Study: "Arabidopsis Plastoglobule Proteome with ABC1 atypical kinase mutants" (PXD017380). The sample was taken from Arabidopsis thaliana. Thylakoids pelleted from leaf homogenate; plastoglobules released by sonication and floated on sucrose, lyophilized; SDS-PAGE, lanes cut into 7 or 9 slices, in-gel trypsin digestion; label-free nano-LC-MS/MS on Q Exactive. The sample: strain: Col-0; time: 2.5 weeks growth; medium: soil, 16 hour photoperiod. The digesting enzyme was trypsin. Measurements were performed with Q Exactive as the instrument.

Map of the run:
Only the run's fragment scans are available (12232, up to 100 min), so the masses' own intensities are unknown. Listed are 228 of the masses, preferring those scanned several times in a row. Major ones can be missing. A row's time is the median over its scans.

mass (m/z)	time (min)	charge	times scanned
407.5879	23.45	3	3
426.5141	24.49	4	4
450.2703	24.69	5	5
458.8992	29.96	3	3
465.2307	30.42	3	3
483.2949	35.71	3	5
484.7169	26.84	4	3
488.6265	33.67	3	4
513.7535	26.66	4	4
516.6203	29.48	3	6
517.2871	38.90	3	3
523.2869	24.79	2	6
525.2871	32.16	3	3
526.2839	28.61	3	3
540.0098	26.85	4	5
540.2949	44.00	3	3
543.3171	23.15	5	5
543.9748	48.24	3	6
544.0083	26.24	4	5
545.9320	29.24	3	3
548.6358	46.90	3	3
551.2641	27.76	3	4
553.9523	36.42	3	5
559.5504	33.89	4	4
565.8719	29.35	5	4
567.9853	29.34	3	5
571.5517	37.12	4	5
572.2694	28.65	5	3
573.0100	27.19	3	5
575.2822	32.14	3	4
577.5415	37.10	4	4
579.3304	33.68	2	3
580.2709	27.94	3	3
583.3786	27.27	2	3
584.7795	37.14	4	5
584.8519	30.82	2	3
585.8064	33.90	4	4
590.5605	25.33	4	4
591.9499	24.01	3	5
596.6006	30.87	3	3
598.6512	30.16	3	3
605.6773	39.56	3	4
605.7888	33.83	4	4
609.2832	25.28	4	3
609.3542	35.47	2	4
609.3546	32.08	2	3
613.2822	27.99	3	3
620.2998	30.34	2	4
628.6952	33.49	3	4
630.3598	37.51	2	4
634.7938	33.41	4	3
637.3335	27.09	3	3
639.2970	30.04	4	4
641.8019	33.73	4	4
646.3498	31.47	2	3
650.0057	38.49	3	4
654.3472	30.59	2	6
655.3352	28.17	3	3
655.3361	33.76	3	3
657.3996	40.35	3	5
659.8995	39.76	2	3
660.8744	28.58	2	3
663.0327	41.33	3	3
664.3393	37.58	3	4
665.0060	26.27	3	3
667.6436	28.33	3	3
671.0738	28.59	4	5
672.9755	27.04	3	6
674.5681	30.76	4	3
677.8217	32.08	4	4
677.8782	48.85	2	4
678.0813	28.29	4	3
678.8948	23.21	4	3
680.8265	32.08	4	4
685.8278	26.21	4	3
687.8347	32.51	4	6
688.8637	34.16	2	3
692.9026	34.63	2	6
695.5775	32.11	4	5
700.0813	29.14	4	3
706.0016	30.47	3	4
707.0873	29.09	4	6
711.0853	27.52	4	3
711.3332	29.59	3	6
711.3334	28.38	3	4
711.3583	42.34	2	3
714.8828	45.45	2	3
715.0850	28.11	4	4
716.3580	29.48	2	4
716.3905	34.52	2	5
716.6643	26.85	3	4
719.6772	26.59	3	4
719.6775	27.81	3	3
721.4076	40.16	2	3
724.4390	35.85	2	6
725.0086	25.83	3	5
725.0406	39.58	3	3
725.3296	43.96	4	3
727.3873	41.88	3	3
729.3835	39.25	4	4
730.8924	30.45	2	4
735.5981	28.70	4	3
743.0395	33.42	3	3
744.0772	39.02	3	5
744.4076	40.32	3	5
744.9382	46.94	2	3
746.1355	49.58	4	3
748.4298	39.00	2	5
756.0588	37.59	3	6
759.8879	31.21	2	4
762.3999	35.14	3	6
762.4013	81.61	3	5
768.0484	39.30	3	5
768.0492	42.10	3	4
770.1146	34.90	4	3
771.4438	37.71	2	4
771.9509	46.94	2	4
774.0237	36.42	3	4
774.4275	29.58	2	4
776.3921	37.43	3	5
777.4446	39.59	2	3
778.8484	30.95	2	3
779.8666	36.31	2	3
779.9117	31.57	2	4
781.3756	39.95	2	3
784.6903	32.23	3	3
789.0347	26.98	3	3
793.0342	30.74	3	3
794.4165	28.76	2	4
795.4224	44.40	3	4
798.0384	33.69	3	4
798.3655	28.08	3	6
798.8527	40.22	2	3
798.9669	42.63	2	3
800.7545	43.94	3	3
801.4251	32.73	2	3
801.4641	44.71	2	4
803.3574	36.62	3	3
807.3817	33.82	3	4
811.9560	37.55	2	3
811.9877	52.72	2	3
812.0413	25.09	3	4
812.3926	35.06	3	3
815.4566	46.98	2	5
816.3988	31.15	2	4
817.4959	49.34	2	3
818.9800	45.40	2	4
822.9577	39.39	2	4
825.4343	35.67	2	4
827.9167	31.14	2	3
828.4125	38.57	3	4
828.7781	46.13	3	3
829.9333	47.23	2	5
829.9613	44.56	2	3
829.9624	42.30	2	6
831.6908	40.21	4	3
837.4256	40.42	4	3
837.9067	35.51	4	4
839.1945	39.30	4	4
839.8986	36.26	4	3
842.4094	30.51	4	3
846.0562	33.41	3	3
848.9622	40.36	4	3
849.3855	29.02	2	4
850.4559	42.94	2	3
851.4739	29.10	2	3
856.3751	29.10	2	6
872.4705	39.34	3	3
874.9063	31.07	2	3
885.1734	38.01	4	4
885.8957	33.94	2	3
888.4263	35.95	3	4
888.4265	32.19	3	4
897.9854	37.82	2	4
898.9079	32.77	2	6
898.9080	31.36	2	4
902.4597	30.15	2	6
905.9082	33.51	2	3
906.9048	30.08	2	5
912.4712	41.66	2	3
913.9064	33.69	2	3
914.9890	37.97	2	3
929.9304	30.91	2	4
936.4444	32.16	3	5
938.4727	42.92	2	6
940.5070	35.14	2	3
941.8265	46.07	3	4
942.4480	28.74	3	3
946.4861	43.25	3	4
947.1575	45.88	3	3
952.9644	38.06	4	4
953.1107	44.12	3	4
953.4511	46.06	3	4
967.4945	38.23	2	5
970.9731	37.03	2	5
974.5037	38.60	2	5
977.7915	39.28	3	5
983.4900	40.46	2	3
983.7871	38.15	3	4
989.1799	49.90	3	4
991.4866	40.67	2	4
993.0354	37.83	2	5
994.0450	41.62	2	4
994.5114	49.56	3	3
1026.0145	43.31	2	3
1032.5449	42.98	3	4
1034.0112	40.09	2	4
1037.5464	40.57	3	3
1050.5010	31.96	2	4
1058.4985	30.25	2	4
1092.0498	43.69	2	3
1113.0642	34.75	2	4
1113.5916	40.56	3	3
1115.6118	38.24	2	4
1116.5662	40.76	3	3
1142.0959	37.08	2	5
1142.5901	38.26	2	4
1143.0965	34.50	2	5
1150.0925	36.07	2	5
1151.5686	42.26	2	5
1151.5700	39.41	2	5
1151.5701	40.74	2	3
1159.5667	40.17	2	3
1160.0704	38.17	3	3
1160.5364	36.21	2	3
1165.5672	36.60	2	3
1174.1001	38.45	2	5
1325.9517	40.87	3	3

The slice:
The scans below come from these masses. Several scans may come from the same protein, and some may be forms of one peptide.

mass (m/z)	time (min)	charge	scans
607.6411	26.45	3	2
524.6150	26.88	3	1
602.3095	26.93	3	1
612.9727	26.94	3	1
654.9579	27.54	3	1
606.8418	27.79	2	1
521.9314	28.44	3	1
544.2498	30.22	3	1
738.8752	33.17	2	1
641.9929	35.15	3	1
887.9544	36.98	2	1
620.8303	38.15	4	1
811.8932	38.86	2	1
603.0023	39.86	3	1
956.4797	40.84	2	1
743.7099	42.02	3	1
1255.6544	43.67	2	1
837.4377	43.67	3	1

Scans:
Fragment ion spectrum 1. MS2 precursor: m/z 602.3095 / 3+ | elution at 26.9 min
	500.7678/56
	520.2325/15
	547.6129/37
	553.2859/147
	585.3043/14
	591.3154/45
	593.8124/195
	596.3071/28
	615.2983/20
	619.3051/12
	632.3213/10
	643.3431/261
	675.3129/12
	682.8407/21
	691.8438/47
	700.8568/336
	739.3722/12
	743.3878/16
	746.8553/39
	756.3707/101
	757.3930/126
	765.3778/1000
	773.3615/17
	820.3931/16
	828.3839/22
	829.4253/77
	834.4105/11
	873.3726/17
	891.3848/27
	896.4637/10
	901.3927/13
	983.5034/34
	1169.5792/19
Match: FKEDVWSRPGGGGGISR
Probability: 0.90
Other possibilities: none close
Labelled peaks: 757.3930 [y9], 500.7678 [y11 2+ +SR], 593.8124 [y12 2+ +W], 643.3431 [y13 2+ +V], 700.8568 [y14 2+ +D], 765.3778 [y15 2+ +E], 829.4253 [y16 2+ +K], 553.2859 [y16 3+], 619.3051 [b5], 585.3043 [y7-H2O], 896.4637 [y10-NH3], 983.5034 [y11-NH3], 1169.5792 [y12-NH3], 691.8438 [y14-H2O 2+], 756.3707 [y15-H2O 2+], 591.3154 [a5], 596.3071 [precursor-H2O 3+]

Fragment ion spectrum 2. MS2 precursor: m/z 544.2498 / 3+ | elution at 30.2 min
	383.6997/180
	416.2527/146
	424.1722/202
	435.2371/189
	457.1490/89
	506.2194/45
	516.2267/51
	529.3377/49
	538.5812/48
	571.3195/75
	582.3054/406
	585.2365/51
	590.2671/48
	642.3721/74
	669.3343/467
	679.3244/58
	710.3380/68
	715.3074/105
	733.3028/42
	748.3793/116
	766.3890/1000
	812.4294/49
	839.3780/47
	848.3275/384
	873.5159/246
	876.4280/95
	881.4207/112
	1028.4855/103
Match: QAC(+57.02)DKFDPSFYPR
Probability: 0.99
Other possibilities: none close
Labelled peaks: 435.2371 [y3 +YPR], 582.3054 [y4 +F], 669.3343 [y5 +S], 766.3890 [y6 +P], 383.6997 [y6 2+], 881.4207 [y7 +D], 1028.4855 [y8 +F], 748.3793 [y6-H2O], 457.1490 [b4-H2O], 733.3028 [b6-NH3], 848.3275 [b7-NH3], 424.1722 [b7-H2O 2+], 538.5812 [precursor-NH3 3+]

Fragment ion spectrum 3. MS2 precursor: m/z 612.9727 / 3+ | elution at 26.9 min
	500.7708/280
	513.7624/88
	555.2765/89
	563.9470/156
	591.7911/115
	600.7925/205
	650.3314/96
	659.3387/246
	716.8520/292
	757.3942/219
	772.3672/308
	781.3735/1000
Match: FKEDVW(+31.99)SRPGGGGGISR
Probability: 0.40
Other possibilities: none close
Labelled peaks: 757.3942 [y9], 500.7708 [y11 2+ +SR], 659.3387 [y13 2+ +VW(+31.99)], 716.8520 [y14 2+ +D], 781.3735 [y15 2+ +E], 563.9470 [y16 3+ +K], 600.7925 [y12-H2O 2+], 650.3314 [y13-H2O 2+], 772.3672 [y15-H2O 2+]

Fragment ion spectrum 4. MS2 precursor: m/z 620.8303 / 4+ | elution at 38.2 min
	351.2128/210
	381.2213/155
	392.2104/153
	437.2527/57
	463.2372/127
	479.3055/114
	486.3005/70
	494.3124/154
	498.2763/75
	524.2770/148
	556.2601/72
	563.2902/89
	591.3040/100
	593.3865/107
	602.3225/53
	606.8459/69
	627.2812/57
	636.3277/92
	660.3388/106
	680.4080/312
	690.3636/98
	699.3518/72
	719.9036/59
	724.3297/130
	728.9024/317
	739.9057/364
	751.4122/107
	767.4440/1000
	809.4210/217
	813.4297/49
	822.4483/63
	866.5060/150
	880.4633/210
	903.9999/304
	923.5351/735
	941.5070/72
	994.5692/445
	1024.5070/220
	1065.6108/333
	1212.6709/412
Match: GSASDQKPGPVPFFAAGVSSVLHPK
Probability: 0.99
Other possibilities: none close
Labelled peaks: 381.2213 [y3 +HPK], 494.3124 [y4 +L], 593.3865 [y5 +V], 680.4080 [y6 +S], 767.4440 [y7 +S], 866.5060 [y8 +V], 923.5351 [y9 +G], 994.5692 [y10 +A], 1065.6108 [y11 +A], 1212.6709 [y12 +F], 606.8459 [y12 2+], 728.9024 [y14 2+ +PF], 903.9999 [y18 2+], 1024.5070 [b11], 719.9036 [y14-H2O 2+], 699.3518 [b14-H2O 2+], 437.2527 [SVLH internal], 463.2372 [PFFA internal]

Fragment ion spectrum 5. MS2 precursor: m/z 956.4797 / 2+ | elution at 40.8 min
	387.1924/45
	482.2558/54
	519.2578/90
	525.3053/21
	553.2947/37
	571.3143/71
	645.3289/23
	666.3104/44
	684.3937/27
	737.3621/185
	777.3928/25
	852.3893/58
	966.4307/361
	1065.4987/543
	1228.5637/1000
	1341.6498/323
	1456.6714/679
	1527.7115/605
Match: not identified

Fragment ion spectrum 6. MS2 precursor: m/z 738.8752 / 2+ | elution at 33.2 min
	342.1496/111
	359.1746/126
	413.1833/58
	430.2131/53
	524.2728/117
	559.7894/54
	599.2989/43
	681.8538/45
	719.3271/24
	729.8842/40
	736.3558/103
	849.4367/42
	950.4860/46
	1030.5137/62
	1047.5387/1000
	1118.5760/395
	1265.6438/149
Match: NPFAPTLHFNYR
Probability: 0.99
Other possibilities: none close
Labelled peaks: 599.2989 [y4], 736.3558 [y5 +H], 849.4367 [y6 +L], 950.4860 [y7 +T], 1047.5387 [y8 +P], 524.2728 [y8 2+], 1118.5760 [y9 +A], 559.7894 [y9 2+], 1265.6438 [y10 +F], 681.8538 [y11 2+ +P], 359.1746 [b3 +NPF], 430.2131 [b4 +A], 719.3271 [y5-NH3], 1030.5137 [y8-NH3], 342.1496 [b3-NH3], 413.1833 [b4-NH3]

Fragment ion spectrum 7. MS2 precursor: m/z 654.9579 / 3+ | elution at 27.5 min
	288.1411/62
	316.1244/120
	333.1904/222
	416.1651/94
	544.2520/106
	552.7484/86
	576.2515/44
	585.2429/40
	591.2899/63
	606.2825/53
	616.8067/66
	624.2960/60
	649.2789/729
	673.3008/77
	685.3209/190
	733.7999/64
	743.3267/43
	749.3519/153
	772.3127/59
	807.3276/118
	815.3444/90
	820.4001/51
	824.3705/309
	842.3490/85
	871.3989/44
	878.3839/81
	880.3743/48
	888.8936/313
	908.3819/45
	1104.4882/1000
Match: WEYDHKPEEGTEEWK
Probability: 0.99
Other possibilities: none close
Labelled peaks: 333.1904 [y2 +WK], 749.3519 [y6], 878.3839 [y7 +E], 1104.4882 [y9 +PE], 552.7484 [y9 2+], 685.3209 [y11 2+ +HK], 824.3705 [y13 2+ +YD], 888.8936 [y14 2+ +E], 316.1244 [b2 +WE], 880.3743 [y14-NH3 2+], 842.3490 [b6-NH3], 807.3276 [b13-NH3 2+], 649.2789 [precursor-NH3 3+], 544.2520 [YDHK internal]

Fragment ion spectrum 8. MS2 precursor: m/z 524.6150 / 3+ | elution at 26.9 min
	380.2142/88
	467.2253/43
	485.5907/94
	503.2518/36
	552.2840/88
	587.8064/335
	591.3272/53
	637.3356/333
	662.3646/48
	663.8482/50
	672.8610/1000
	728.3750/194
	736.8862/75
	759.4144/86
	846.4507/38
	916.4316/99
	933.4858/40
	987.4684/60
Match: VQAVAVAPDRFENR
Probability: 0.90
Other possibilities: none close
Labelled peaks: 467.2253 [y7 2+], 552.2840 [y9 2+ +VA], 587.8064 [y10 2+ +A], 637.3356 [y11 2+ +V], 672.8610 [y12 2+ +A], 736.8862 [y13 2+ +Q], 916.4316 [y7-NH3], 987.4684 [y8-NH3], 663.8482 [y12-H2O 2+], 728.3750 [y13-NH3 2+]

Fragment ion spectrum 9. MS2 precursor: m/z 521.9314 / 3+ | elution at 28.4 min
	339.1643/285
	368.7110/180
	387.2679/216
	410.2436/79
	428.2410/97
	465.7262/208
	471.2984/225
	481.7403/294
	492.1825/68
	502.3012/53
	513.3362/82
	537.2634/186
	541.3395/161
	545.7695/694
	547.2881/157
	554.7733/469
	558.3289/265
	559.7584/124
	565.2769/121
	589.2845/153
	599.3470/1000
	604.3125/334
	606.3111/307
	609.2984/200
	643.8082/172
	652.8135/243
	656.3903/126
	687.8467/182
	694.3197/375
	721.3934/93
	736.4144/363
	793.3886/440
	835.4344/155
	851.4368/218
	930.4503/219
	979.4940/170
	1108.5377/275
Match: ELNVEQDHPDVLR
Probability: 0.99
Other possibilities: none close
Labelled peaks: 387.2679 [y3 +VLR], 502.3012 [y4 +D], 599.3470 [y5 +P], 736.4144 [y6 +H], 368.7110 [y6 2+], 851.4368 [y7 +D], 979.4940 [y8 +Q], 1108.5377 [y9 +E], 554.7733 [y9 2+], 604.3125 [y10 2+ +V], 481.7403 [y8-NH3 2+], 545.7695 [y9-H2O 2+], 652.8135 [y11-NH3 2+], 339.1643 [b3-H2O]

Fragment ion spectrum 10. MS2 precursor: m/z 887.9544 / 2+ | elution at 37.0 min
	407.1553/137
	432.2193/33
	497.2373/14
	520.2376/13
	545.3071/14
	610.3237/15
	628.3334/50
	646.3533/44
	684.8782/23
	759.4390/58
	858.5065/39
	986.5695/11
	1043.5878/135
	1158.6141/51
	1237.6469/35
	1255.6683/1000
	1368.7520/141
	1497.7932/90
Match: NYELPDGQVITIGAER
Probability: 0.99
Other possibilities: none close
Labelled peaks: 432.2193 [y4], 545.3071 [y5 +I], 646.3533 [y6 +T], 759.4390 [y7 +I], 858.5065 [y8 +V], 986.5695 [y9 +Q], 1043.5878 [y10 +G], 1158.6141 [y11 +D], 1255.6683 [y12 +P], 628.3334 [y12 2+], 1368.7520 [y13 +L], 684.8782 [y13 2+], 1497.7932 [y14 +E], 407.1553 [b3 +NYE], 520.2376 [b4 +L], 1237.6469 [y12-H2O], 497.2373 [PDGQV internal], 610.3237 [PDGQVI internal]

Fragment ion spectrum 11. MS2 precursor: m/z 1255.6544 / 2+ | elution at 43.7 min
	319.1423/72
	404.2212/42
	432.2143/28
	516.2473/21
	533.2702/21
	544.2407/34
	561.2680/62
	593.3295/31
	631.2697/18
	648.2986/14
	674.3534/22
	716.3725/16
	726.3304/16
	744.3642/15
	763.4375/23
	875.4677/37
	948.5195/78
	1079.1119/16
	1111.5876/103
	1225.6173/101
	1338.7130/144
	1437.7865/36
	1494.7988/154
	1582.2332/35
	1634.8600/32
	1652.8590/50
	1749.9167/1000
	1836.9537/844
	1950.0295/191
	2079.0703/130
Match: FGNIEISPSAGVLNYGQGLFEGLK
Probability: 0.99
Other possibilities: none close
Labelled peaks: 593.3295 [y5], 763.4375 [y7 +GL], 948.5195 [y9 +GQ], 1111.5876 [y10 +Y], 1225.6173 [y11 +N], 1338.7130 [y12 +L], 1437.7865 [y13 +V], 1494.7988 [y14 +G], 1652.8590 [y16 +SA], 1749.9167 [y17 +P], 875.4677 [y17 2+], 1836.9537 [y18 +S], 1950.0295 [y19 +I], 2079.0703 [y20 +E], 319.1423 [b3 +FGN], 561.2680 [b5 +IE], 674.3534 [b6 +I], 1634.8600 [y16-H2O], 544.2407 [b5-NH3], 744.3642 [b7-NH3], 533.2702 [a5]

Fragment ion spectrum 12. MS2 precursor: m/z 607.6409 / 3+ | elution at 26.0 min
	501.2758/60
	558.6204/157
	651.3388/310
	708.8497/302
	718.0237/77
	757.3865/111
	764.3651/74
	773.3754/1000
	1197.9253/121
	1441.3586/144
Match: FKEDVW(+15.99)SRPGGGGGISR
Probability: 0.20
Other possibilities: FKEDVWSRP(+15.99)GGGGGISR (0.10)
Positional isomers that this scan does not fully resolve.
Labelled peaks for the leading candidate: 757.3865 [y9], 651.3388 [y13 2+], 708.8497 [y14 2+ +D], 773.3754 [y15 2+ +E], 558.6204 [y16 3+ +K], 764.3651 [y15-H2O 2+]

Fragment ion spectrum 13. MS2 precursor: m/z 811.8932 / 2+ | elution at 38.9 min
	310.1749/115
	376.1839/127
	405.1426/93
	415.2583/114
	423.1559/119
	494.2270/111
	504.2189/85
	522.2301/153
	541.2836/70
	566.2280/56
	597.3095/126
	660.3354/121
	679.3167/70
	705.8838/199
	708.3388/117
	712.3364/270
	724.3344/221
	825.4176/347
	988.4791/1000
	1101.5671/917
Match: GYSDVLYLDC(+71.04)IYK
Probability: 0.75
Other possibilities: none close
Labelled peaks: 310.1749 [y2 +YK], 597.3095 [y4 +C(+71.04)I], 712.3364 [y5 +D], 825.4176 [y6 +L], 988.4791 [y7 +Y], 1101.5671 [y8 +L], 423.1559 [b4], 405.1426 [b4-H2O], 504.2189 [b5-H2O], 566.2280 [YLDC(+71.04) internal]

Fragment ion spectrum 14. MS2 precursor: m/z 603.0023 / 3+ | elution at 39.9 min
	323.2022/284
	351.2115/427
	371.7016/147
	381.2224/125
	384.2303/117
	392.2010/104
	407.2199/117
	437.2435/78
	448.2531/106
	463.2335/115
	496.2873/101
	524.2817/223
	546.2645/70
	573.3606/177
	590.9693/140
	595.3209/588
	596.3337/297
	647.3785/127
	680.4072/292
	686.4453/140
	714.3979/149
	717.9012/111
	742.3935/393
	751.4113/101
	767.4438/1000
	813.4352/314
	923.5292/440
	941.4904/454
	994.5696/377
Against scan 4, the neutral mass is about 673.31 Da lighter. Recurring here: scan 4's y3, y6, y7, y9 and y10.
Match: PGPVPFFAAGVSSVLHPK
Probability: 0.99
Other possibilities: none close
Labelled peaks: 381.2224 [y3 +HPK], 680.4072 [y6 +SVL], 767.4438 [y7 +S], 384.2303 [y7 2+], 923.5292 [y9 +GV], 994.5696 [y10 +A], 448.2531 [b5], 595.3209 [b6 +F], 742.3935 [b7 +F], 813.4352 [b8 +A], 941.4904 [b10 +AG], 714.3979 [a7], 463.2335 [PFFA internal]

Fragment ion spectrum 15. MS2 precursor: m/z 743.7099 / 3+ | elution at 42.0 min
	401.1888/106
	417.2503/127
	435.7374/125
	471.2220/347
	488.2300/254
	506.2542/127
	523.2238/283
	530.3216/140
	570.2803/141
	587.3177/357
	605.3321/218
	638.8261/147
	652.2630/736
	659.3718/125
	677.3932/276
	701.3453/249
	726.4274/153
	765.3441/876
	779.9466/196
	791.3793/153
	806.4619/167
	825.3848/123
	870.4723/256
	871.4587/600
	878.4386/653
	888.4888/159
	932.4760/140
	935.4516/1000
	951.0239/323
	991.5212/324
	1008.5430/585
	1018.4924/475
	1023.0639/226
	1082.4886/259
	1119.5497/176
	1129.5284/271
Match: QLYTVLTSLQM(+15.99)GLIEDNM(+15.99)K
Probability: 0.90
Other possibilities: none close
Labelled peaks: 523.2238 [y4], 652.2630 [y5 +E], 765.3441 [y6 +I], 878.4386 [y7 +L], 935.4516 [y8 +G], 1082.4886 [y9 +M(+15.99)], 506.2542 [b4], 605.3321 [b5 +V], 701.3453 [y6-CH4SO], 871.4587 [y8-CH4SO], 1018.4924 [y9-CH4SO], 587.3177 [b5-H2O], 888.4888 [b8-H2O]

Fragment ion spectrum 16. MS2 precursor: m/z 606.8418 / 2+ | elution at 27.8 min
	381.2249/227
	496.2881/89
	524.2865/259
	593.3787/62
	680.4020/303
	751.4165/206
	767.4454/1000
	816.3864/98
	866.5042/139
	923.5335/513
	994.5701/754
Relative to scan 14, this peptide measures about 594.32 Da lighter. Recurring here: that scan's y3, y7, y9 and y10.
Match: FAAGVSSVLHPK
Probability: 0.99
Other possibilities: none close
Labelled peaks: 381.2249 [y3 +HPK], 593.3787 [y5 +VL], 767.4454 [y7 +SS], 866.5042 [y8 +V], 923.5335 [y9 +G], 994.5701 [y10 +A]

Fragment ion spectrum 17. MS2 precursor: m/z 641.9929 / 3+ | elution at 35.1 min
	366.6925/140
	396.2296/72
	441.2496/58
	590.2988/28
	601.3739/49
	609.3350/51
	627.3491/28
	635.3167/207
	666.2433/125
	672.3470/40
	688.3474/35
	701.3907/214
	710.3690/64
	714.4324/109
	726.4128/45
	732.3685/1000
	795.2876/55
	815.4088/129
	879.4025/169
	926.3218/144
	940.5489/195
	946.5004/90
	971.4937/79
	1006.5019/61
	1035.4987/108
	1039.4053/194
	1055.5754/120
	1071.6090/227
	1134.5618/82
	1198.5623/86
Match: AGVNVSVVYGVM(+15.99)PPEAYR
Probability: 0.90
Other possibilities: none close
Labelled peaks: 635.3167 [y5], 732.3685 [y6 +P], 366.6925 [y6 2+], 879.4025 [y7 +M(+15.99)], 1035.4987 [y9 +GV], 1198.5623 [y10 +Y], 441.2496 [b5], 627.3491 [b7 +SV], 726.4128 [b8 +V], 946.5004 [b10 +YG], 815.4088 [y7-CH4SO], 971.4937 [y9-CH4SO], 1134.5618 [y10-CH4SO], 609.3350 [b7-H2O]

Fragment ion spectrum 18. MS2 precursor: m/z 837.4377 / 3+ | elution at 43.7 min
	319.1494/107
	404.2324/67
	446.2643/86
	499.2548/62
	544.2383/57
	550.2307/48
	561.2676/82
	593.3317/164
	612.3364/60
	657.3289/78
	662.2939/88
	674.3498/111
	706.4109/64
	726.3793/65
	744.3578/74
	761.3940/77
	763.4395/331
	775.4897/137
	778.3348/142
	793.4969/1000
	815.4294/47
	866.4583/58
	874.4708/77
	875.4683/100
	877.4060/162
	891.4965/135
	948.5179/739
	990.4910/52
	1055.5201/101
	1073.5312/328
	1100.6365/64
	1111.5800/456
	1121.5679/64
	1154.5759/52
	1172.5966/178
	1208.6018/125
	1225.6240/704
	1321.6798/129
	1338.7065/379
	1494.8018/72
Same neutral mass as scan 11, at another charge and at about the same time. Recurring here: that scan's y5, y7, y9, y10, y11, y12, y14 and y17 2+.
Match: FGNIEISPSAGVLNYGQGLFEGLK
Probability: 0.99
Other possibilities: none close
Labelled peaks: 446.2643 [y4], 593.3317 [y5 +F], 706.4109 [y6 +L], 763.4395 [y7 +G], 891.4965 [y8 +Q], 948.5179 [y9 +G], 1111.5800 [y10 +Y], 1225.6240 [y11 +N], 1338.7065 [y12 +L], 1494.8018 [y14 +GV], 875.4683 [y17 2+ +PSA], 561.2676 [b5], 674.3498 [b6 +I], 761.3940 [b7 +S], 1073.5312 [b11], 1172.5966 [b12 +V], 874.4708 [y8-NH3], 1208.6018 [y11-NH3], 1321.6798 [y12-NH3], 866.4583 [y17-H2O 2+], 544.2383 [b5-NH3], 657.3289 [b6-NH3], 744.3578 [b7-NH3], 1055.5201 [b11-H2O], 1154.5759 [b12-H2O]

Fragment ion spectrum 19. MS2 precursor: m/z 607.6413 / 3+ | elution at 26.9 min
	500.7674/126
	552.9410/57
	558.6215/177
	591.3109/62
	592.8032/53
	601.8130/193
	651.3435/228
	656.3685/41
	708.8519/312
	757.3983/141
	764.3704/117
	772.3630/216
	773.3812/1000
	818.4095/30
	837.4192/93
Match: FKEDVW(+15.99)SRPGGGGGISR
Probability: 0.40
Other possibilities: none close
Labelled peaks: 757.3983 [y9], 500.7674 [y11 2+ +SR], 601.8130 [y12 2+ +W(+15.99)], 651.3435 [y13 2+ +V], 708.8519 [y14 2+ +D], 773.3812 [y15 2+ +E], 837.4192 [y16 2+ +K], 558.6215 [y16 3+], 592.8032 [y12-H2O 2+], 764.3704 [y15-H2O 2+]

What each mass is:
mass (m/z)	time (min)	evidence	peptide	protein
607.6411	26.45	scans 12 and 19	FKEDVW(+15.99)SRPGGGGGISR (only a guess)	CPX1 (or a close relative), if the peptide is right
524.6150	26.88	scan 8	VQAVAVAPDRFENR	MJC20.7
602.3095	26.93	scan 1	FKEDVWSRPGGGGGISR	CPX1 (or a close relative)
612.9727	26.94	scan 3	FKEDVW(+31.99)SRPGGGGGISR (only a guess)	CPX1 (or a close relative), if the peptide is right
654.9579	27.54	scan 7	WEYDHKPEEGTEEWK	CPX1
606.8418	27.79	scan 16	FAAGVSSVLHPK	CPX1
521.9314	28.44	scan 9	ELNVEQDHPDVLR	MJC20.7
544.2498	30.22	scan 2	QAC(+57.02)DKFDPSFYPR	CPX1
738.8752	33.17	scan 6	NPFAPTLHFNYR	CPX1 (or a close relative)
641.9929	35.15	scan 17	AGVNVSVVYGVM(+15.99)PPEAYR	CPX1
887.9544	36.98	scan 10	NYELPDGQVITIGAER	ACT7 (or a close relative)
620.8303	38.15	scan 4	GSASDQKPGPVPFFAAGVSSVLHPK	CPX1
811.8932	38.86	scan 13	GYSDVLYLDC(+71.04)IYK (uncertain)	BCAT3, if the peptide is right
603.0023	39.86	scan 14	PGPVPFFAAGVSSVLHPK	CPX1
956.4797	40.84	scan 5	unassigned	-
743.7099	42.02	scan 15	QLYTVLTSLQM(+15.99)GLIEDNM(+15.99)K	BCAT3
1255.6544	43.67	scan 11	FGNIEISPSAGVLNYGQGLFEGLK	BCAT3
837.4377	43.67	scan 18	FGNIEISPSAGVLNYGQGLFEGLK	BCAT3

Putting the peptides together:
- Scans 1, 2, 4, 6, 7, 14, 16 and 17: 8 peptides of Coproporphyrinogen-III oxidase 1, chloroplastic (CPX1, Q9LR75). These scans cover residues 108-124, 135-152, 156-192, 236-248 and 360-374 of its 386 residues. 2 of the peptides could also come from a close relative. Scans 3, 12 and 19 may belong here too.
- Scans 8 and 9: 2 peptides of Metal-dependent protein hydrolase (MJC20.7, F4K000). These scans cover residues 148-160 and 308-321 of its 373 residues.
- Scans 11, 15 and 18: 2 peptides of Branched-chain-amino-acid aminotransferase 3, chloroplastic (BCAT3, Q9M401). These scans cover residues 113-136 and 389-407 of its 413 residues. Scan 13 may belong here too.